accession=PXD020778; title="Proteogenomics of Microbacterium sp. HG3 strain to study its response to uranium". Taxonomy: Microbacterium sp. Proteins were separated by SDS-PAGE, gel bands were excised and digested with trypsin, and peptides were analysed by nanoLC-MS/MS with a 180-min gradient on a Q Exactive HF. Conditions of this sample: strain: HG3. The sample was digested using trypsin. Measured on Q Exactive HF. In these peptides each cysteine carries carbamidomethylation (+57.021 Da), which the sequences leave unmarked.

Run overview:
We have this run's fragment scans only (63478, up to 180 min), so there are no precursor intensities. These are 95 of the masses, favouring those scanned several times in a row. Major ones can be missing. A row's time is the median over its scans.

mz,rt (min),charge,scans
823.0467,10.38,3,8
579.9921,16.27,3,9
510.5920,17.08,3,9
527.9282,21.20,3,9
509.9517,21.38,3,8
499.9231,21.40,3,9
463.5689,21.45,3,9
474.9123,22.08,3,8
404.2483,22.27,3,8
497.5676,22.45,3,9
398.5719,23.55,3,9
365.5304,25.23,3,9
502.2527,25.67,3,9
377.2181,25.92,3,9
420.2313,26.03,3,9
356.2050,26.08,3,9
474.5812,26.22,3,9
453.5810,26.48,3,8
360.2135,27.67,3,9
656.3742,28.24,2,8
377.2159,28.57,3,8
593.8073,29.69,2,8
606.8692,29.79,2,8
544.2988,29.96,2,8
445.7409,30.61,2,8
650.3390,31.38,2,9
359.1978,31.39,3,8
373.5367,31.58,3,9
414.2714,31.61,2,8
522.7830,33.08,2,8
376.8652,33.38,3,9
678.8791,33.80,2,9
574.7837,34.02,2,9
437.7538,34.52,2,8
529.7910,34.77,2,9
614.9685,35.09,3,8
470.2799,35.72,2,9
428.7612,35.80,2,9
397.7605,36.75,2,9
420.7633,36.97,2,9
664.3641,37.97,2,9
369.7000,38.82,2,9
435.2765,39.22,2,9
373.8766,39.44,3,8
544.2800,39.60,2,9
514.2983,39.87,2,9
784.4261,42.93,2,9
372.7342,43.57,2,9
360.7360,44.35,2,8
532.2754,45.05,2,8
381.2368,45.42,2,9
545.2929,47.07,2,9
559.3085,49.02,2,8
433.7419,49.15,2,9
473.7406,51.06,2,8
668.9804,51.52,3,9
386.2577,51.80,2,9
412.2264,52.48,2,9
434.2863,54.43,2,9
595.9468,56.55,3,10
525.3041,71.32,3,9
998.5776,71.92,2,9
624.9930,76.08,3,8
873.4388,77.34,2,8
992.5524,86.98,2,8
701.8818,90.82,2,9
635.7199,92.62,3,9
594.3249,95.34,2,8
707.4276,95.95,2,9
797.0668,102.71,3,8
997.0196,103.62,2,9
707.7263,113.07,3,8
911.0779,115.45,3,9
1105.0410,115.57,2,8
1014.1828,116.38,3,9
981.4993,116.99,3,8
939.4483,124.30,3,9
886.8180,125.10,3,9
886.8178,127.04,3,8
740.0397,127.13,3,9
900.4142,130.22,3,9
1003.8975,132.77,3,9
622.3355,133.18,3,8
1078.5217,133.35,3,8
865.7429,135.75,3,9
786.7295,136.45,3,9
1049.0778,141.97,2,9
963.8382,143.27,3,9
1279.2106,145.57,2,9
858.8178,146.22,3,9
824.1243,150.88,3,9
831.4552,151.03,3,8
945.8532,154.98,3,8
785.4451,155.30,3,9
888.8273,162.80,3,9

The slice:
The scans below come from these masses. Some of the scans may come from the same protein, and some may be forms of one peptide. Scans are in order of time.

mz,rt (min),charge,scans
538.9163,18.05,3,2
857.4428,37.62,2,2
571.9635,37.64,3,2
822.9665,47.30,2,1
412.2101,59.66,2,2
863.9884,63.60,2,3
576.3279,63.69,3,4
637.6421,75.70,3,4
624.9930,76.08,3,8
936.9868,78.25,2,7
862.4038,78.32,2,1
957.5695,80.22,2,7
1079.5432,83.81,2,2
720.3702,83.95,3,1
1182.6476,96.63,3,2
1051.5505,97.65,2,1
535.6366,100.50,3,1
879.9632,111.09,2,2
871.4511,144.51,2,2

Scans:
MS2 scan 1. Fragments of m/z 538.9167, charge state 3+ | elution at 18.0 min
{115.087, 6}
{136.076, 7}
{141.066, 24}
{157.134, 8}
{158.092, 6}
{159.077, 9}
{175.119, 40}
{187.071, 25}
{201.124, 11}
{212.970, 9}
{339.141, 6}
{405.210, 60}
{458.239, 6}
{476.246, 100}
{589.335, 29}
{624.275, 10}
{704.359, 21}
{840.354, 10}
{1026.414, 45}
Leading candidate: ADNSHVTDADLATER
Chance of being right: 99%
Close rivals: n/a
Protein: Histidinol-phosphatase (PWF71_09480, A0AAJ5SGY7, Microbacterium maritypicum)
Peak assignments:
{115.087, 6} = unknown
{136.076, 7} = unknown
{141.066, 24} = unknown
{157.134, 8} = unknown
{158.092, 6} = y1-NH3
{159.077, 9} = a2
{175.119, 40} = y1
{187.071, 25} = b2
{201.124, 11} = int VT
{212.970, 9} = unknown
{339.141, 6} = int NSH
{405.210, 60} = y3
{458.239, 6} = y4-H2O
{476.246, 100} = y4
{589.335, 29} = y5
{624.275, 10} = b6
{704.359, 21} = y6
{840.354, 10} = b8
{1026.414, 45} = b10

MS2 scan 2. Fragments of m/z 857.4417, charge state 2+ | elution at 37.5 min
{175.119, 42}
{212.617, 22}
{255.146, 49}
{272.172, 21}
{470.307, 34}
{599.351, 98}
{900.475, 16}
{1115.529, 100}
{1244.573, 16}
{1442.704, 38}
Leading candidate: ATGEREAVSVDEVVPR
Chance of being right: 90%
Close rivals: n/a
Peak assignments:
{175.119, 42} = y1
{212.617, 22} = unknown
{255.146, 49} = y2-NH3
{272.172, 21} = y2
{470.307, 34} = y4
{599.351, 98} = y5
{900.475, 16} = y8
{1115.529, 100} = b11
{1244.573, 16} = b12
{1442.704, 38} = b14

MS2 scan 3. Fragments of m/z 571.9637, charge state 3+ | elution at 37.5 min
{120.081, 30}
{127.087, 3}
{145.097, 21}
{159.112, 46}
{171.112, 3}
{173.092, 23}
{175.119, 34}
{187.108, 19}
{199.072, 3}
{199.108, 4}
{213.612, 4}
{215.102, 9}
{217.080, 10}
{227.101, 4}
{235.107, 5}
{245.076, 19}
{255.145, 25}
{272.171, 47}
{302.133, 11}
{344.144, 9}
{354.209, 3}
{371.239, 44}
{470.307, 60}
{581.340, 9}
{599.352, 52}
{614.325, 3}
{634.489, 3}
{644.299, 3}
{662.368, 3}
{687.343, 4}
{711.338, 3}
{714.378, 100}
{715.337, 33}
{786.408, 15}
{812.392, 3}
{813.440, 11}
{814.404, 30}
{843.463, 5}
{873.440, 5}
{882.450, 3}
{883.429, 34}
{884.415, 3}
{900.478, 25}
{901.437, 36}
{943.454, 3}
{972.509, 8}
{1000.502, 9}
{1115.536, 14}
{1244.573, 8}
Same neutral mass as scan 2, in a different charge state and at about the same time. Recurring here: scan 2's b11, b12, y1, y2, y4, y5 and y8.
Leading candidate: ATGEREAVSVDEVVPR
Chance of being right: 99%
Close rivals: n/a
Peak assignments:
{120.081, 30} = unknown
{127.087, 3} = unknown
{145.097, 21} = a2
{159.112, 46} = int VS-CO
{171.112, 3} = int AV
{173.092, 23} = b2
{175.119, 34} = y1
{187.108, 19} = int VS
{199.072, 3} = unknown
{199.108, 4} = unknown
{213.612, 4} = unknown
{215.102, 9} = int VD
{217.080, 10} = int DE-CO
{227.101, 4} = unknown
{235.107, 5} = unknown
{245.076, 19} = int DE
{255.145, 25} = y2-NH3
{272.171, 47} = y2
{302.133, 11} = int SVD
{344.144, 9} = int VDE
{354.209, 3} = y3-NH3
{371.239, 44} = y3
{470.307, 60} = y4
{581.340, 9} = y5-H2O
{599.352, 52} = y5
{614.325, 3} = unknown
{634.489, 3} = unknown
{644.299, 3} = b6
{662.368, 3} = unknown
{687.343, 4} = a7
{711.338, 3} = unknown
{714.378, 100} = y6
{715.337, 33} = b7
{786.408, 15} = a8
{812.392, 3} = unknown
{813.440, 11} = y7
{814.404, 30} = b8
{843.463, 5} = unknown
{873.440, 5} = a9
{882.450, 3} = unknown
{883.429, 34} = b9-H2O
{884.415, 3} = b9-NH3
{900.478, 25} = y8
{901.437, 36} = b9
{943.454, 3} = unknown
{972.509, 8} = a10
{1000.502, 9} = b10
{1115.536, 14} = b11
{1244.573, 8} = b12

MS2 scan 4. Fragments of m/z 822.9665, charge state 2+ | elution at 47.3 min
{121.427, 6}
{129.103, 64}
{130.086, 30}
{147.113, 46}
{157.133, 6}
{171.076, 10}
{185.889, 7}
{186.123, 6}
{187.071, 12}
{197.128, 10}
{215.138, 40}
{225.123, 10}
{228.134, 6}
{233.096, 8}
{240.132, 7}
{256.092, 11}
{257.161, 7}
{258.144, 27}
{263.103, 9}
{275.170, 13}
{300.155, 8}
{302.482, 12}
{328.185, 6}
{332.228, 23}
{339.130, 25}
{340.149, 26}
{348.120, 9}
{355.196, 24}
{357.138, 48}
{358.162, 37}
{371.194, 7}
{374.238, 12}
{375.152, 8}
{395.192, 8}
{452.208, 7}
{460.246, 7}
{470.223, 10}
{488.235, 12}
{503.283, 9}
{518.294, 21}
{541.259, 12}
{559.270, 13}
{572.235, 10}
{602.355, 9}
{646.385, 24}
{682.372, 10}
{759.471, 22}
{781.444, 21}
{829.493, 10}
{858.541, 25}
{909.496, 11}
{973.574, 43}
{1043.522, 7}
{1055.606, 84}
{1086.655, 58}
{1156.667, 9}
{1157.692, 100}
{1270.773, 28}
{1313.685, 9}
Leading candidate: ADSTLALDVLKADGKK
Chance of being right: 99%
Close rivals: n/a
Protein: Large ribosomal subunit protein uL4 (rplD, A0A4Y4B138, Microbacterium maritypicum)
Peak assignments:
{121.427, 6} = unknown
{129.103, 64} = y1-H2O
{130.086, 30} = y1-NH3
{147.113, 46} = y1
{157.133, 6} = unknown
{171.076, 10} = unknown
{185.889, 7} = unknown
{186.123, 6} = int GK
{187.071, 12} = b2
{197.128, 10} = int TL-H2O
{215.138, 40} = int TL
{225.123, 10} = unknown
{228.134, 6} = unknown
{233.096, 8} = unknown
{240.132, 7} = unknown
{256.092, 11} = b3-H2O
{257.161, 7} = unknown
{258.144, 27} = unknown
{263.103, 9} = unknown
{275.170, 13} = unknown
{300.155, 8} = int ALD
{302.482, 12} = unknown
{328.185, 6} = int LDV
{332.228, 23} = y3
{339.130, 25} = unknown
{340.149, 26} = unknown
{348.120, 9} = unknown
{355.196, 24} = unknown
{357.138, 48} = b4-H2O
{358.162, 37} = unknown
{371.194, 7} = unknown
{374.238, 12} = unknown
{375.152, 8} = b4
{395.192, 8} = unknown
{452.208, 7} = unknown
{460.246, 7} = unknown
{470.223, 10} = b5-H2O
{488.235, 12} = b5
{503.283, 9} = unknown
{518.294, 21} = y5
{541.259, 12} = b6-H2O
{559.270, 13} = b6
{572.235, 10} = unknown
{602.355, 9} = unknown
{646.385, 24} = y6
{682.372, 10} = unknown
{759.471, 22} = y7
{781.444, 21} = unknown
{829.493, 10} = unknown
{858.541, 25} = y8
{909.496, 11} = unknown
{973.574, 43} = y9
{1043.522, 7} = unknown
{1055.606, 84} = unknown
{1086.655, 58} = y10
{1156.667, 9} = unknown
{1157.692, 100} = y11
{1270.773, 28} = y12
{1313.685, 9} = b13
Probably co-isolated: ELDMTPEKVVEVQK [z=2] - y2 275.170, b3 358.162, y3 374.238, y4 503.283, y5 602.355, y9 1055.606

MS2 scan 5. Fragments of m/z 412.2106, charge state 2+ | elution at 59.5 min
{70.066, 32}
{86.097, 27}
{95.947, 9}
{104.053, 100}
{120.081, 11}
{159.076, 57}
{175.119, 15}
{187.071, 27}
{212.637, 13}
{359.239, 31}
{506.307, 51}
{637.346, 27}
Leading candidate: DAMFALR
Chance of being right: 99%
Close rivals: n/a
Peak assignments:
{70.066, 32} = unknown
{86.097, 27} = immonium L/I
{95.947, 9} = unknown
{104.053, 100} = immonium M
{120.081, 11} = immonium F
{159.076, 57} = a2
{175.119, 15} = y1
{187.071, 27} = b2
{212.637, 13} = unknown
{359.239, 31} = y3
{506.307, 51} = y4
{637.346, 27} = y5

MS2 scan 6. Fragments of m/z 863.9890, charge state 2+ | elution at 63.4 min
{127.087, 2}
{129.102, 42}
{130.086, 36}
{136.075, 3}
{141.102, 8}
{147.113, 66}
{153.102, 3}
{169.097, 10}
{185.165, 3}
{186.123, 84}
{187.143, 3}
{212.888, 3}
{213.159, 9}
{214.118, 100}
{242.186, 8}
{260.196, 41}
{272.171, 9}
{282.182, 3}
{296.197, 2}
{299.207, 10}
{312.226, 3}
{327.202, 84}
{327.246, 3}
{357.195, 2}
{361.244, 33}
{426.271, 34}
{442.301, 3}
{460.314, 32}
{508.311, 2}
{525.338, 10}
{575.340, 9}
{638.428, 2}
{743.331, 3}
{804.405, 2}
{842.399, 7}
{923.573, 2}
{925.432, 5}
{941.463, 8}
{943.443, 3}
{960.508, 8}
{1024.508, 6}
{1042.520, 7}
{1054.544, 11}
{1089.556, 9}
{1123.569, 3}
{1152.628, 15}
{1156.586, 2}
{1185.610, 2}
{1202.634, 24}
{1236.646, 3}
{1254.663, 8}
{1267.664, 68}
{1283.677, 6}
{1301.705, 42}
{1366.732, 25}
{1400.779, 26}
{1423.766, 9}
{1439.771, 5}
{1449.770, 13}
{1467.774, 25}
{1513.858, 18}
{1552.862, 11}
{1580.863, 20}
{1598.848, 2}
Leading candidate: NVLVVIERNDDVTLK
Chance of being right: 99%
Close rivals: n/a
Protein: Large ribosomal subunit protein uL4 (rplD, A0A4Y4B138, Microbacterium maritypicum)
Peak assignments:
{127.087, 2} = unknown
{129.102, 42} = y1-H2O
{130.086, 36} = y1-NH3
{136.075, 3} = unknown
{141.102, 8} = unknown
{147.113, 66} = y1
{153.102, 3} = unknown
{169.097, 10} = unknown
{185.165, 3} = int VL-CO
{186.123, 84} = a2
{187.143, 3} = unknown
{212.888, 3} = unknown
{213.159, 9} = int VL
{214.118, 100} = b2
{242.186, 8} = y2-H2O
{260.196, 41} = y2
{272.171, 9} = unknown
{282.182, 3} = unknown
{296.197, 2} = unknown
{299.207, 10} = a3
{312.226, 3} = int VLV
{327.202, 84} = b3
{327.246, 3} = unknown
{357.195, 2} = unknown
{361.244, 33} = y3
{426.271, 34} = b4
{442.301, 3} = y4-H2O
{460.314, 32} = y4
{508.311, 2} = b5-NH3
{525.338, 10} = b5
{575.340, 9} = y5
{638.428, 2} = b6
{743.331, 3} = unknown
{804.405, 2} = y7
{842.399, 7} = unknown
{923.573, 2} = b8
{925.432, 5} = unknown
{941.463, 8} = unknown
{943.443, 3} = unknown
{960.508, 8} = y8
{1024.508, 6} = unknown
{1042.520, 7} = unknown
{1054.544, 11} = unknown
{1089.556, 9} = y9
{1123.569, 3} = unknown
{1152.628, 15} = b10
{1156.586, 2} = unknown
{1185.610, 2} = y10-NH3
{1202.634, 24} = y10
{1236.646, 3} = unknown
{1254.663, 8} = unknown
{1267.664, 68} = b11
{1283.677, 6} = unknown
{1301.705, 42} = y11
{1366.732, 25} = b12
{1400.779, 26} = y12
{1423.766, 9} = unknown
{1439.771, 5} = unknown
{1449.770, 13} = b13-H2O
{1467.774, 25} = b13
{1513.858, 18} = y13
{1552.862, 11} = a14
{1580.863, 20} = b14
{1598.848, 2} = unknown

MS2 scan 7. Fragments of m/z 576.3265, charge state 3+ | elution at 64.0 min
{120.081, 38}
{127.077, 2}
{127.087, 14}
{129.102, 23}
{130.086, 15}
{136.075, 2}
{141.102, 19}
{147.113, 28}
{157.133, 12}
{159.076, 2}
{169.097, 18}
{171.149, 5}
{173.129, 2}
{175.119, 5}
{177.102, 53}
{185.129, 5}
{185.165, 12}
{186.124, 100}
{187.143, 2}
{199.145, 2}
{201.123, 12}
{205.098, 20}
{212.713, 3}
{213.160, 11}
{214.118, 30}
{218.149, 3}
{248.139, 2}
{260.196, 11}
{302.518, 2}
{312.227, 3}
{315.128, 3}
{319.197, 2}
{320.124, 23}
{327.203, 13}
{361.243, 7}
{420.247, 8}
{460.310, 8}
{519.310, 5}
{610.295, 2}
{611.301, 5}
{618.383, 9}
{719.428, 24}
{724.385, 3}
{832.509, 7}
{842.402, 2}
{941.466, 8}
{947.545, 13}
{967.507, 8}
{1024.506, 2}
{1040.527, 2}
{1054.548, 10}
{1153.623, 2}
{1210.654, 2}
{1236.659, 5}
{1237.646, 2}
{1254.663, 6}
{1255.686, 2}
The same neutral mass as scan 6, in a different charge state. The peaks in common include that scan's b2, b3, y1, y2, y3 and y4.
Leading candidate: NVLVVIERNDDVTLK
Chance of being right: 99%
Close rivals: n/a
Protein: Large ribosomal subunit protein uL4 (rplD, A0A4Y4B138, Microbacterium maritypicum)
Peak assignments:
{120.081, 38} = unknown
{127.077, 2} = unknown
{127.087, 14} = unknown
{129.102, 23} = y1-H2O
{130.086, 15} = y1-NH3
{136.075, 2} = unknown
{141.102, 19} = unknown
{147.113, 28} = y1
{157.133, 12} = unknown
{159.076, 2} = unknown
{169.097, 18} = unknown
{171.149, 5} = unknown
{173.129, 2} = unknown
{175.119, 5} = unknown
{177.102, 53} = unknown
{185.129, 5} = unknown
{185.165, 12} = unknown
{186.124, 100} = a2
{187.143, 2} = unknown
{199.145, 2} = unknown
{201.123, 12} = unknown
{205.098, 20} = unknown
{212.713, 3} = unknown
{213.160, 11} = unknown
{214.118, 30} = b2
{218.149, 3} = unknown
{248.139, 2} = unknown
{260.196, 11} = y2
{302.518, 2} = unknown
{312.227, 3} = int VLV
{315.128, 3} = unknown
{319.197, 2} = unknown
{320.124, 23} = unknown
{327.203, 13} = b3
{361.243, 7} = y3
{420.247, 8} = unknown
{460.310, 8} = y4
{519.310, 5} = b9²⁺
{610.295, 2} = unknown
{611.301, 5} = unknown
{618.383, 9} = unknown
{719.428, 24} = unknown
{724.385, 3} = unknown
{832.509, 7} = unknown
{842.402, 2} = unknown
{941.466, 8} = unknown
{947.545, 13} = unknown
{967.507, 8} = unknown
{1024.506, 2} = unknown
{1040.527, 2} = unknown
{1054.548, 10} = unknown
{1153.623, 2} = unknown
{1210.654, 2} = unknown
{1236.659, 5} = unknown
{1237.646, 2} = unknown
{1254.663, 6} = unknown
{1255.686, 2} = unknown
Probably co-isolated: GFDITVVTTAK [z=2] - b2 205.098, y2 218.149, y3 319.197, b3 320.124, y4 420.247, y6 618.383, y7 719.428, y8 832.509, y9 947.545

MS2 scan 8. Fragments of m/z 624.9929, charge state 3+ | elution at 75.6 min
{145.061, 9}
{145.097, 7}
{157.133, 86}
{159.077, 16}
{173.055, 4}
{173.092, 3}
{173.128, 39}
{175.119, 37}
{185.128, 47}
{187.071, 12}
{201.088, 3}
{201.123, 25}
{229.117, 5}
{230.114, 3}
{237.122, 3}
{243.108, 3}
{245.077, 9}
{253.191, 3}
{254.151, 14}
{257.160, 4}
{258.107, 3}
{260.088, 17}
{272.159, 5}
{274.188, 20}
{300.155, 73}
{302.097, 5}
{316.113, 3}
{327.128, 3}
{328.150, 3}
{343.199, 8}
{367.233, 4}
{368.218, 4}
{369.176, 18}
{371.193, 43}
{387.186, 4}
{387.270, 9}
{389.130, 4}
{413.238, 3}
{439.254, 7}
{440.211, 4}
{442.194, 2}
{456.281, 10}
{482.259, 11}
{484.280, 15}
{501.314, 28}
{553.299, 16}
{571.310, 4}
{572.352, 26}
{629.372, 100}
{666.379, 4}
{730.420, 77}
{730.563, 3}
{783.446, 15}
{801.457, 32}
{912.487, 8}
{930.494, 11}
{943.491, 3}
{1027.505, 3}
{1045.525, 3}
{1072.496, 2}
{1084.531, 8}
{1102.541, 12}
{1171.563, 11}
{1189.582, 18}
Leading candidate: ALDALSLSGDEATGANIVR
Chance of being right: 99%
Close rivals: n/a
Peak assignments:
{145.061, 9} = int SG
{145.097, 7} = int AT-CO
{157.133, 86} = a2
{159.077, 16} = int TG
{173.055, 4} = int GD
{173.092, 3} = int AT
{173.128, 39} = int LS-CO
{175.119, 37} = y1
{185.128, 47} = b2
{187.071, 12} = int DA
{201.088, 3} = int EA
{201.123, 25} = int LS
{229.117, 5} = int LD
{230.114, 3} = int ATG
{237.122, 3} = unknown
{243.108, 3} = int GAN
{245.077, 9} = int DE
{253.191, 3} = unknown
{254.151, 14} = unknown
{257.160, 4} = y2-NH3
{258.107, 3} = unknown
{260.088, 17} = int SGD
{272.159, 5} = a3
{274.188, 20} = y2
{300.155, 73} = b3
{302.097, 5} = int GDE
{316.113, 3} = int DEA
{327.128, 3} = unknown
{328.150, 3} = unknown
{343.199, 8} = a4
{367.233, 4} = unknown
{368.218, 4} = unknown
{369.176, 18} = unknown
{371.193, 43} = b4
{387.186, 4} = int DALS
{387.270, 9} = y3
{389.130, 4} = int SGDE
{413.238, 3} = int LDAL
{439.254, 7} = unknown
{440.211, 4} = unknown
{442.194, 2} = unknown
{456.281, 10} = a5
{482.259, 11} = unknown
{484.280, 15} = b5
{501.314, 28} = y4
{553.299, 16} = b6-H2O
{571.310, 4} = b6
{572.352, 26} = y5
{629.372, 100} = y6
{666.379, 4} = b7-H2O
{730.420, 77} = y7
{730.563, 3} = unknown
{783.446, 15} = y8-H2O
{801.457, 32} = y8
{912.487, 8} = y9-H2O
{930.494, 11} = y9
{943.491, 3} = unknown
{1027.505, 3} = y10-H2O
{1045.525, 3} = y10
{1072.496, 2} = unknown
{1084.531, 8} = y11-H2O
{1102.541, 12} = y11
{1171.563, 11} = y12-H2O
{1189.582, 18} = y12

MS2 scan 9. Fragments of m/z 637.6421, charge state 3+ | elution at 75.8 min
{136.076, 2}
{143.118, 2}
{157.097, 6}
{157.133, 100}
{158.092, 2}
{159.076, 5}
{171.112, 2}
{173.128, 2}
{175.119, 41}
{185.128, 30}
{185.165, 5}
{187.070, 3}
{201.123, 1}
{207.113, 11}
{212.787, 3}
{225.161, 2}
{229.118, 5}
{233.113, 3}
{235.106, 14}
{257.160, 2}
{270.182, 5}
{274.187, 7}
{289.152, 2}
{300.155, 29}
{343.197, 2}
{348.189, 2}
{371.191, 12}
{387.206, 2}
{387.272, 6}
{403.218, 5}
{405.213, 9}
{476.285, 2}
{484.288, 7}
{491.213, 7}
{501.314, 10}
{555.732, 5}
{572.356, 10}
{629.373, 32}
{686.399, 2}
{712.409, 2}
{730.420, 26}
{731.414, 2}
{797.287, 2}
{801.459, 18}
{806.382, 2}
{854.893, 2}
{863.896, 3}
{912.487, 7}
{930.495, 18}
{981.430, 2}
Against scan 8, this peptide measures about 37.95 Da heavier. Shared peaks include scan 8's y2, y3, y4, y5, y6, y7, y8 and y9.
Leading candidate: ALDALSLSGDEATGANIVR with a calcium ion in place of two protons (+37.947 Da); the site is not settled
Chance of being right: 90%
Close rivals: n/a
Peak assignments:
{136.076, 2} = unknown
{143.118, 2} = unknown
{157.097, 6} = unknown
{157.133, 100} = a2
{158.092, 2} = y1-NH3
{159.076, 5} = int TG
{171.112, 2} = unknown
{173.128, 2} = int LS-CO
{175.119, 41} = y1
{185.128, 30} = b2
{185.165, 5} = unknown
{187.070, 3} = int DA
{201.123, 1} = int LS
{207.113, 11} = unknown
{212.787, 3} = unknown
{225.161, 2} = unknown
{229.118, 5} = int LD
{233.113, 3} = unknown
{235.106, 14} = unknown
{257.160, 2} = y2-NH3
{270.182, 5} = unknown
{274.187, 7} = y2
{289.152, 2} = unknown
{300.155, 29} = b3
{343.197, 2} = a4
{348.189, 2} = unknown
{371.191, 12} = b4
{387.206, 2} = unknown
{387.272, 6} = y3
{403.218, 5} = unknown
{405.213, 9} = unknown
{476.285, 2} = unknown
{484.288, 7} = y4-NH3
{491.213, 7} = unknown
{501.314, 10} = y4
{555.732, 5} = unknown
{572.356, 10} = y5
{629.373, 32} = y6
{686.399, 2} = unknown
{712.409, 2} = y7-H2O
{730.420, 26} = y7
{731.414, 2} = unknown
{797.287, 2} = unknown
{801.459, 18} = y8
{806.382, 2} = y16²⁺
{854.893, 2} = y17-H2O²⁺
{863.896, 3} = y17²⁺
{912.487, 7} = y9-H2O
{930.495, 18} = y9
{981.430, 2} = unknown

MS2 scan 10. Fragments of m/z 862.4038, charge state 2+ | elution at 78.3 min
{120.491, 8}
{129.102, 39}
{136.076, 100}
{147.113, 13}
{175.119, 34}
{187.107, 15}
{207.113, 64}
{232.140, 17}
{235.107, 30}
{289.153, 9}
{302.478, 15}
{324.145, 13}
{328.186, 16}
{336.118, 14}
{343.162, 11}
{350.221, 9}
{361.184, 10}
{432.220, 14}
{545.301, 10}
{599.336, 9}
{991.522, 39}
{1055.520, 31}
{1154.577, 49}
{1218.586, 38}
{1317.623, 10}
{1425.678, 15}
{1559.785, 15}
Leading candidate: AYGDVYSYM(+15.99)LLAEGR
Chance of being right: 99%
Close rivals: n/a
Protein: Histidinol-phosphatase (PWF71_09480, A0AAJ5SGY7, Microbacterium maritypicum)
Peak assignments:
{120.491, 8} = unknown
{129.102, 39} = unknown
{136.076, 100} = immonium Y
{147.113, 13} = unknown
{175.119, 34} = y1
{187.107, 15} = unknown
{207.113, 64} = a2
{232.140, 17} = y2
{235.107, 30} = b2
{289.153, 9} = unknown
{302.478, 15} = unknown
{324.145, 13} = unknown
{328.186, 16} = unknown
{336.118, 14} = int YGD
{343.162, 11} = unknown
{350.221, 9} = unknown
{361.184, 10} = y3
{432.220, 14} = y4
{545.301, 10} = y5
{599.336, 9} = unknown
{991.522, 39} = y9-CH4SO
{1055.520, 31} = y9
{1154.577, 49} = y10-CH4SO
{1218.586, 38} = y10
{1317.623, 10} = unknown
{1425.678, 15} = unknown
{1559.785, 15} = unknown

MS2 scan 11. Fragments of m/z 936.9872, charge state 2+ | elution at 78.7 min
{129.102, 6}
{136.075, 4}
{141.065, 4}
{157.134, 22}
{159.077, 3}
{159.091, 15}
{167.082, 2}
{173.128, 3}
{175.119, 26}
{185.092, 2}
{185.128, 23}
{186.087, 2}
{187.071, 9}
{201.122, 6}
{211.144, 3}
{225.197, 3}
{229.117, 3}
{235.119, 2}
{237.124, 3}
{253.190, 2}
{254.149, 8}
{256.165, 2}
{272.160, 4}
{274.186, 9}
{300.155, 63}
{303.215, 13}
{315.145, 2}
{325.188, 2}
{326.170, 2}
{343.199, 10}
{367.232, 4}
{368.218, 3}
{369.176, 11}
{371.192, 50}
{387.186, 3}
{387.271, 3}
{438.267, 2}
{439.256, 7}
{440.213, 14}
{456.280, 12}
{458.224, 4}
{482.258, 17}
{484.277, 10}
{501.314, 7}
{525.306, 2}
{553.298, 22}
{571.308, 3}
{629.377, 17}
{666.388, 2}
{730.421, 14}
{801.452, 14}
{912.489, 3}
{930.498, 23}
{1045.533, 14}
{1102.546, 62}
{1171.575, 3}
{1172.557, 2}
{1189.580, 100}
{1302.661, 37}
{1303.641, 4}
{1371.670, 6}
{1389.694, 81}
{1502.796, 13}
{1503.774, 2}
The same neutral mass as scan 8, in a different charge state, but 3 min later. The peaks in common include scan 8's y4, y6, y7, y8, y9, y10, y11 and y12.
Leading candidate: ALDALSLSGDEATGANIVR
Chance of being right: 99%
Close rivals: n/a
Peak assignments:
{129.102, 6} = unknown
{136.075, 4} = unknown
{141.065, 4} = int TG-H2O
{157.134, 22} = a2
{159.077, 3} = int TG
{159.091, 15} = unknown
{167.082, 2} = unknown
{173.128, 3} = int LS-CO
{175.119, 26} = y1
{185.092, 2} = unknown
{185.128, 23} = b2
{186.087, 2} = int AN
{187.071, 9} = int DA
{201.122, 6} = int LS
{211.144, 3} = unknown
{225.197, 3} = unknown
{229.117, 3} = int LD
{235.119, 2} = unknown
{237.124, 3} = unknown
{253.190, 2} = unknown
{254.149, 8} = unknown
{256.165, 2} = unknown
{272.160, 4} = a3
{274.186, 9} = y2
{300.155, 63} = b3
{303.215, 13} = unknown
{315.145, 2} = unknown
{325.188, 2} = unknown
{326.170, 2} = unknown
{343.199, 10} = a4
{367.232, 4} = unknown
{368.218, 3} = unknown
{369.176, 11} = unknown
{371.192, 50} = b4
{387.186, 3} = int DALS
{387.271, 3} = y3
{438.267, 2} = unknown
{439.256, 7} = unknown
{440.213, 14} = unknown
{456.280, 12} = a5
{458.224, 4} = unknown
{482.258, 17} = unknown
{484.277, 10} = b5
{501.314, 7} = y4
{525.306, 2} = unknown
{553.298, 22} = b6-H2O
{571.308, 3} = b6
{629.377, 17} = y6
{666.388, 2} = unknown
{730.421, 14} = y7
{801.452, 14} = y8
{912.489, 3} = y9-H2O
{930.498, 23} = y9
{1045.533, 14} = y10
{1102.546, 62} = y11
{1171.575, 3} = y12-H2O
{1172.557, 2} = y12-NH3
{1189.580, 100} = y12
{1302.661, 37} = y13
{1303.641, 4} = unknown
{1371.670, 6} = unknown
{1389.694, 81} = y14
{1502.796, 13} = unknown
{1503.774, 2} = unknown

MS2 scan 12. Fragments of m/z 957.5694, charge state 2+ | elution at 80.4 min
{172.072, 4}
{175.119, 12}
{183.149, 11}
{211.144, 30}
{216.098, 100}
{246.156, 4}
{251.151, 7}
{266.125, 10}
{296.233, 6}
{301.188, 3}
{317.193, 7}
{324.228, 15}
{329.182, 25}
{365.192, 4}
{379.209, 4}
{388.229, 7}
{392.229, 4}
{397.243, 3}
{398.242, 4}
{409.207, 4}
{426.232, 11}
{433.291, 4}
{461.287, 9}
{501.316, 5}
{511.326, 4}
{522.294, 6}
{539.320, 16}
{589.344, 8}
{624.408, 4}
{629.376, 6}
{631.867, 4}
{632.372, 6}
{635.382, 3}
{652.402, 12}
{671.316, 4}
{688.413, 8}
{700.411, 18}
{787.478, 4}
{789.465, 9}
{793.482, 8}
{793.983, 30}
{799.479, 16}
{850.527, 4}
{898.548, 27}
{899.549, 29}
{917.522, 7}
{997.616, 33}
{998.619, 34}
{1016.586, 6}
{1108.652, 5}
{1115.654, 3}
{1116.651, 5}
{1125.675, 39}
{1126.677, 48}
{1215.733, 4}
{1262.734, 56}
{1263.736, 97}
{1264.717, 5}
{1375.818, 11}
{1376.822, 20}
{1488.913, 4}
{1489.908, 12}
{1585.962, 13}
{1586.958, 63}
Leading candidate: TNIPLIHQVVVAQLAAAR
Chance of being right: 99%
Close rivals: n/a
Protein: Large ribosomal subunit protein uL4 (rplD, A0A4Y4B138, Microbacterium maritypicum)
Peak assignments:
{172.072, 4} = unknown
{175.119, 12} = y1
{183.149, 11} = int IP-CO
{211.144, 30} = int IP
{216.098, 100} = b2
{246.156, 4} = y2
{251.151, 7} = int IH
{266.125, 10} = int HQ
{296.233, 6} = unknown
{301.188, 3} = a3
{317.193, 7} = y3
{324.228, 15} = int IPL
{329.182, 25} = b3
{365.192, 4} = int HQV
{379.209, 4} = int IHQ
{388.229, 7} = y4
{392.229, 4} = unknown
{397.243, 3} = unknown
{398.242, 4} = a4
{409.207, 4} = b4-NH3
{426.232, 11} = b4
{433.291, 4} = unknown
{461.287, 9} = int PLIH
{501.316, 5} = y5
{511.326, 4} = a5
{522.294, 6} = b5-NH3
{539.320, 16} = b5
{589.344, 8} = int PLIHQ
{624.408, 4} = a6
{629.376, 6} = y6
{631.867, 4} = y12²⁺
{632.372, 6} = y12²⁺ M+1
{635.382, 3} = b6-NH3
{652.402, 12} = b6
{671.316, 4} = unknown
{688.413, 8} = y13²⁺
{700.411, 18} = y7
{787.478, 4} = unknown
{789.465, 9} = b7
{793.482, 8} = y15²⁺
{793.983, 30} = unknown
{799.479, 16} = y8
{850.527, 4} = unknown
{898.548, 27} = y9
{899.549, 29} = y9 M+1
{917.522, 7} = b8
{997.616, 33} = y10
{998.619, 34} = y10 M+1
{1016.586, 6} = b9
{1108.652, 5} = y11-NH3
{1115.654, 3} = b10
{1116.651, 5} = b10 M+1
{1125.675, 39} = y11
{1126.677, 48} = y11 M+1
{1215.733, 4} = unknown
{1262.734, 56} = y12
{1263.736, 97} = unknown
{1264.717, 5} = unknown
{1375.818, 11} = y13
{1376.822, 20} = unknown
{1488.913, 4} = y14
{1489.908, 12} = unknown
{1585.962, 13} = y15
{1586.958, 63} = unknown

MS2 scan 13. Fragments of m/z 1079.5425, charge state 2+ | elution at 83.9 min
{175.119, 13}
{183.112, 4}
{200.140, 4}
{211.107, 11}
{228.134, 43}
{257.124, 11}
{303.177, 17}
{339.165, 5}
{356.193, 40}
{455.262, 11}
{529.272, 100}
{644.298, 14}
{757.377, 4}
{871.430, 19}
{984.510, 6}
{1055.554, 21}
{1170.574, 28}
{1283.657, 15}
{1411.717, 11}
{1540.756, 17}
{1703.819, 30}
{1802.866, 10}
Leading candidate: VQQVYEQLDALNLDPEQR
Chance of being right: 99%
Close rivals: n/a
Peak assignments:
{175.119, 13} = y1
{183.112, 4} = unknown
{200.140, 4} = a2
{211.107, 11} = b2-NH3
{228.134, 43} = b2
{257.124, 11} = int QQ
{303.177, 17} = y2
{339.165, 5} = b3-NH3
{356.193, 40} = b3
{455.262, 11} = b4
{529.272, 100} = y4
{644.298, 14} = y5
{757.377, 4} = y6
{871.430, 19} = y7
{984.510, 6} = y8
{1055.554, 21} = y9
{1170.574, 28} = y10
{1283.657, 15} = y11
{1411.717, 11} = y12
{1540.756, 17} = y13
{1703.819, 30} = y14
{1802.866, 10} = unknown

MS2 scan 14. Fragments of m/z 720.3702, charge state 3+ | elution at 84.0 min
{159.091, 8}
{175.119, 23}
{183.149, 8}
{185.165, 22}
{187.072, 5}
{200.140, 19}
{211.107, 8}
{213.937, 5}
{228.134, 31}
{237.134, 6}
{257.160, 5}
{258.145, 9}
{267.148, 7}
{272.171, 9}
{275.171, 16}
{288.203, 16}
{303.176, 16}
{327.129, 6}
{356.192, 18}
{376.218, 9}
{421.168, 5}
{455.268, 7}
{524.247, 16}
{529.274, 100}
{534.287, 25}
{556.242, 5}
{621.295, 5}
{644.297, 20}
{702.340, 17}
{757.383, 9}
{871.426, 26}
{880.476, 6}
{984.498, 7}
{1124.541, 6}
Leading candidate: VQQVYEQLDALNLDPEQR via the M+1 peak
Chance of being right: 98%
Close rivals: n/a
Peak assignments:
{159.091, 8} = unknown
{175.119, 23} = y1
{183.149, 8} = unknown
{185.165, 22} = unknown
{187.072, 5} = int DA
{200.140, 19} = a2
{211.107, 8} = b2-NH3
{213.937, 5} = unknown
{228.134, 31} = b2
{237.134, 6} = unknown
{257.160, 5} = unknown
{258.145, 9} = unknown
{267.148, 7} = unknown
{272.171, 9} = unknown
{275.171, 16} = unknown
{288.203, 16} = unknown
{303.176, 16} = y2
{327.129, 6} = unknown
{356.192, 18} = b3
{376.218, 9} = unknown
{421.168, 5} = int YEQ
{455.268, 7} = unknown
{524.247, 16} = unknown
{529.274, 100} = y4
{534.287, 25} = unknown
{556.242, 5} = unknown
{621.295, 5} = unknown
{644.297, 20} = y5
{702.340, 17} = unknown
{757.383, 9} = y6
{871.426, 26} = y7
{880.476, 6} = unknown
{984.498, 7} = y8
{1124.541, 6} = unknown

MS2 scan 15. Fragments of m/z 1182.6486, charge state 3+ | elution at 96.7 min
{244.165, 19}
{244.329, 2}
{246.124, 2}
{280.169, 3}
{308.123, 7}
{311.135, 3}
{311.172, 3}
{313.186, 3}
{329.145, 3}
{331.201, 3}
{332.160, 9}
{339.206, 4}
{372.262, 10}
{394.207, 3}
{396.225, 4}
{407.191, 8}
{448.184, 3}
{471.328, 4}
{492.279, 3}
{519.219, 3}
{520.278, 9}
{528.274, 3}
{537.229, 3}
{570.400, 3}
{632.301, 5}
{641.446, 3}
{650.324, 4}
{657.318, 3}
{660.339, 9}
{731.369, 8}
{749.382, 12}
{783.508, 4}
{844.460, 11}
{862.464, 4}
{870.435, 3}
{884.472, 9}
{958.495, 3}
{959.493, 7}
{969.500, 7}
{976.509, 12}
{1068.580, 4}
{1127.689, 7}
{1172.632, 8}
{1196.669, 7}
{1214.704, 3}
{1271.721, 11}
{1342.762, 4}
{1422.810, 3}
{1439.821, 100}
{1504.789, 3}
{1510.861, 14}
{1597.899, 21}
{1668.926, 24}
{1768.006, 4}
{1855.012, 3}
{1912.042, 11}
Leading candidate: VLSGYGTALNPVTFTIGSVASAPAGSSGTVAAAVVKPK
Chance of being right: 99%
Close rivals: n/a
Peak assignments:
{244.165, 19} = y2
{244.329, 2} = unknown
{246.124, 2} = unknown
{280.169, 3} = unknown
{308.123, 7} = int SGY
{311.135, 3} = unknown
{311.172, 3} = int NPV
{313.186, 3} = int VAAA
{329.145, 3} = unknown
{331.201, 3} = unknown
{332.160, 9} = unknown
{339.206, 4} = b4-H2O
{372.262, 10} = y3
{394.207, 3} = unknown
{396.225, 4} = int ALNP
{407.191, 8} = unknown
{448.184, 3} = unknown
{471.328, 4} = y4
{492.279, 3} = a5
{519.219, 3} = unknown
{520.278, 9} = b5
{528.274, 3} = unknown
{537.229, 3} = unknown
{570.400, 3} = y5
{632.301, 5} = unknown
{641.446, 3} = y6
{650.324, 4} = unknown
{657.318, 3} = unknown
{660.339, 9} = b7-H2O
{731.369, 8} = b8-H2O
{749.382, 12} = b8
{783.508, 4} = y8
{844.460, 11} = b9-H2O
{862.464, 4} = b9
{870.435, 3} = unknown
{884.472, 9} = unknown
{958.495, 3} = b10-H2O
{959.493, 7} = b10-NH3
{969.500, 7} = unknown
{976.509, 12} = b10
{1068.580, 4} = unknown
{1127.689, 7} = y12
{1172.632, 8} = b12
{1196.669, 7} = unknown
{1214.704, 3} = y13
{1271.721, 11} = y14
{1342.762, 4} = y15
{1422.810, 3} = y16-NH3
{1439.821, 100} = y16
{1504.789, 3} = b15-NH3
{1510.861, 14} = y17
{1597.899, 21} = y18
{1668.926, 24} = y19
{1768.006, 4} = y20
{1855.012, 3} = y21
{1912.042, 11} = y22

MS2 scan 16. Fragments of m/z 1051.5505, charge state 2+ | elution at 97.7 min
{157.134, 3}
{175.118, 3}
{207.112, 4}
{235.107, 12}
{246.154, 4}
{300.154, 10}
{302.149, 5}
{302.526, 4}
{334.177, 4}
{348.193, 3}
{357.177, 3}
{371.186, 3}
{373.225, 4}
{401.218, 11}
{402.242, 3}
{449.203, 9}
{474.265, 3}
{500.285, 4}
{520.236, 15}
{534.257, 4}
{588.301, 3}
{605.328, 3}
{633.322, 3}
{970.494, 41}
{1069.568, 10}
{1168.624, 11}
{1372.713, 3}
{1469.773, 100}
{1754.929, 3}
Leading candidate: YAIADVPGFVVPGGAVDVEAR
Chance of being right: 99%
Close rivals: n/a
Peak assignments:
{157.134, 3} = unknown
{175.118, 3} = y1
{207.112, 4} = a2
{235.107, 12} = b2
{246.154, 4} = y2
{300.154, 10} = int IAD
{302.149, 5} = int PGF
{302.526, 4} = unknown
{334.177, 4} = unknown
{348.193, 3} = b3
{357.177, 3} = unknown
{371.186, 3} = unknown
{373.225, 4} = unknown
{401.218, 11} = b4-H2O
{402.242, 3} = unknown
{449.203, 9} = unknown
{474.265, 3} = y4
{500.285, 4} = int PGFVV
{520.236, 15} = unknown
{534.257, 4} = b5
{588.301, 3} = unknown
{605.328, 3} = a6
{633.322, 3} = b6
{970.494, 41} = y10
{1069.568, 10} = y11
{1168.624, 11} = y12
{1372.713, 3} = y14
{1469.773, 100} = y15
{1754.929, 3} = y18

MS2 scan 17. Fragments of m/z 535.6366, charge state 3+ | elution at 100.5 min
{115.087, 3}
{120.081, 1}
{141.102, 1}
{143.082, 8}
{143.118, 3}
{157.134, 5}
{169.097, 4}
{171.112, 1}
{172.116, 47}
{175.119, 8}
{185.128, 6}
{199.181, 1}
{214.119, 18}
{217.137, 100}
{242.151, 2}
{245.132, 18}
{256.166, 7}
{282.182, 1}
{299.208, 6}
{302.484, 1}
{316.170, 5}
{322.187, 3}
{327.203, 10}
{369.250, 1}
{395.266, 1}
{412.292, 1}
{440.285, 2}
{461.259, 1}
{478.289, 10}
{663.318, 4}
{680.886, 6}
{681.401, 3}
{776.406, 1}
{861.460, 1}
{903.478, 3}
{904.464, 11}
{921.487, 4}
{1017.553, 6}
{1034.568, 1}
Leading candidate: MIAAALLGALSDRFR
Chance of being right: 99%
Close rivals: n/a
Protein: Large ribosomal subunit protein uL4 (rplD, A0A4Y4B138, Microbacterium maritypicum)
Peak assignments:
{115.087, 3} = int AA-CO
{120.081, 1} = immonium F
{141.102, 1} = unknown
{143.082, 8} = int AA
{143.118, 3} = int LG-CO
{157.134, 5} = int IA-CO
{169.097, 4} = unknown
{171.112, 1} = int LG
{172.116, 47} = unknown
{175.119, 8} = y1
{185.128, 6} = int IA
{199.181, 1} = unknown
{214.119, 18} = int AAA
{217.137, 100} = a2
{242.151, 2} = int LGA
{245.132, 18} = b2
{256.166, 7} = int IAA
{282.182, 1} = unknown
{299.208, 6} = unknown
{302.484, 1} = unknown
{316.170, 5} = b3
{322.187, 3} = y2
{327.203, 10} = int IAAA
{369.250, 1} = int AALL
{395.266, 1} = unknown
{412.292, 1} = unknown
{440.285, 2} = unknown
{461.259, 1} = y3-NH3
{478.289, 10} = y3
{663.318, 4} = y5-NH3
{680.886, 6} = y13²⁺
{681.401, 3} = unknown
{776.406, 1} = y6-NH3
{861.460, 1} = unknown
{903.478, 3} = y8-H2O
{904.464, 11} = y8-NH3
{921.487, 4} = y8
{1017.553, 6} = y9-NH3
{1034.568, 1} = y9

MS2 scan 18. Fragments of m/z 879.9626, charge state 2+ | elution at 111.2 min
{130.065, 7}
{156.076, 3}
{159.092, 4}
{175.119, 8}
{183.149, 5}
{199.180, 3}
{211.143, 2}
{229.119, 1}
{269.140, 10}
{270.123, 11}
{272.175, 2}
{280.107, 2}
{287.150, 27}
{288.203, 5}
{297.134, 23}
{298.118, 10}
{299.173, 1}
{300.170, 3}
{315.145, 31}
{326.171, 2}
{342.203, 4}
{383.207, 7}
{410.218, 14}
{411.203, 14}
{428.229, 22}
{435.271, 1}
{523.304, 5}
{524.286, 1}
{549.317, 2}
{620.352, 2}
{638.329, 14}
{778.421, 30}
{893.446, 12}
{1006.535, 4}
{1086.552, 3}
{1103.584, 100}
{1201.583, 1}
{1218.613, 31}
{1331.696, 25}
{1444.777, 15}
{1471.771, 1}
Leading candidate: QWIIDPIDGTANFLR
Chance of being right: 99%
Close rivals: n/a
Protein: Histidinol-phosphatase (PWF71_09480, A0AAJ5SGY7, Microbacterium maritypicum)
Peak assignments:
{130.065, 7} = unknown
{156.076, 3} = unknown
{159.092, 4} = immonium W
{175.119, 8} = y1
{183.149, 5} = int PI-CO
{199.180, 3} = unknown
{211.143, 2} = int PI
{229.119, 1} = int ID
{269.140, 10} = unknown
{270.123, 11} = unknown
{272.175, 2} = int WI-CO
{280.107, 2} = unknown
{287.150, 27} = a2
{288.203, 5} = y2
{297.134, 23} = b2-H2O
{298.118, 10} = b2-NH3
{299.173, 1} = unknown
{300.170, 3} = int WI
{315.145, 31} = b2
{326.171, 2} = int IDP
{342.203, 4} = int IID
{383.207, 7} = unknown
{410.218, 14} = b3-H2O
{411.203, 14} = b3-NH3
{428.229, 22} = b3
{435.271, 1} = y3
{523.304, 5} = b4-H2O
{524.286, 1} = b4-NH3
{549.317, 2} = y4
{620.352, 2} = y5
{638.329, 14} = b5-H2O
{778.421, 30} = y7
{893.446, 12} = y8
{1006.535, 4} = y9
{1086.552, 3} = y10-NH3
{1103.584, 100} = y10
{1201.583, 1} = y11-NH3
{1218.613, 31} = y11
{1331.696, 25} = y12
{1444.777, 15} = y13
{1471.771, 1} = unknown

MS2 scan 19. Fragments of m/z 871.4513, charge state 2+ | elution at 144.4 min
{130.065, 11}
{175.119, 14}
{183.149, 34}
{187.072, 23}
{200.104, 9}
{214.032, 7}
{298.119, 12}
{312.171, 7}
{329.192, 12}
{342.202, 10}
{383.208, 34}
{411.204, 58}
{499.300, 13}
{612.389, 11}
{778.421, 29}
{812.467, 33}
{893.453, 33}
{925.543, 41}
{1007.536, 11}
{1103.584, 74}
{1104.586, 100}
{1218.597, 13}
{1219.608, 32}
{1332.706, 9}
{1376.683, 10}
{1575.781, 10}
Relative to scan 18, this peptide measures about 17.02 Da lighter. Shared peaks include that scan's y1, y7, y8 and y10. Shifted by that mass: scan 18's b2 to 298.119, b3 to 411.204.
Leading candidate: (-17.03)-QWIIDPIDGTANFLR
Chance of being right: 99%
Close rivals: n/a
Protein: Histidinol-phosphatase (PWF71_09480, A0AAJ5SGY7, Microbacterium maritypicum)
Peak assignments:
{130.065, 11} = unknown
{175.119, 14} = y1
{183.149, 34} = unknown
{187.072, 23} = unknown
{200.104, 9} = unknown
{214.032, 7} = unknown
{298.119, 12} = b2
{312.171, 7} = unknown
{329.192, 12} = unknown
{342.202, 10} = int IID
{383.208, 34} = a3
{411.204, 58} = b3
{499.300, 13} = unknown
{612.389, 11} = unknown
{778.421, 29} = y7
{812.467, 33} = unknown
{893.453, 33} = y8
{925.543, 41} = unknown
{1007.536, 11} = unknown
{1103.584, 74} = y10
{1104.586, 100} = y10 M+1
{1218.597, 13} = unknown
{1219.608, 32} = unknown
{1332.706, 9} = unknown
{1376.683, 10} = unknown
{1575.781, 10} = unknown

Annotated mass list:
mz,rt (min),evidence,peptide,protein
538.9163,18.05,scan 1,ADNSHVTDADLATER,Histidinol-phosphatase (A0AAJ5SGY7)
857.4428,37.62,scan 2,ATGEREAVSVDEVVPR,-
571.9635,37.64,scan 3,ATGEREAVSVDEVVPR,-
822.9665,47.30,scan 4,ADSTLALDVLKADGKK,rplD
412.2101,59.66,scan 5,DAMFALR,-
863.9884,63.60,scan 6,NVLVVIERNDDVTLK,rplD
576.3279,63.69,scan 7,NVLVVIERNDDVTLK,rplD
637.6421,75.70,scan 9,ALDALSLSGDEATGANIVR with a calcium ion in place of two protons (+37.947 Da) (unlocalised),-
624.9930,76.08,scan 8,ALDALSLSGDEATGANIVR,-
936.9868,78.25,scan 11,ALDALSLSGDEATGANIVR,-
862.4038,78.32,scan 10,AYGDVYSYM(+15.99)LLAEGR,Histidinol-phosphatase (A0AAJ5SGY7)
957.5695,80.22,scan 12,TNIPLIHQVVVAQLAAAR,rplD
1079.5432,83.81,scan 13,VQQVYEQLDALNLDPEQR,-
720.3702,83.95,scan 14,VQQVYEQLDALNLDPEQR via the M+1 peak,-
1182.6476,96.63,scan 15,VLSGYGTALNPVTFTIGSVASAPAGSSGTVAAAVVKPK,-
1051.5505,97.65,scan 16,YAIADVPGFVVPGGAVDVEAR,-
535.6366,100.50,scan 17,MIAAALLGALSDRFR,rplD
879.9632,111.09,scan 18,QWIIDPIDGTANFLR,Histidinol-phosphatase (A0AAJ5SGY7)
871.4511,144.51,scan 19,(-17.03)-QWIIDPIDGTANFLR,Histidinol-phosphatase (A0AAJ5SGY7)

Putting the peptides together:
- Scans 1, 10, 18 and 19: 3 peptides of Histidinol-phosphatase (PWF71_09480, A0AAJ5SGY7, Microbacterium maritypicum). These scans cover residues 43-57, 86-100 and 192-206 of its 265 residues.
- Scans 4, 6, 7, 12 and 17: 4 peptides of Large ribosomal subunit protein uL4 (rplD, A0A4Y4B138, Microbacterium maritypicum). These scans cover residues 2-17, 32-49, 109-123 and 156-170 of its 220 residues.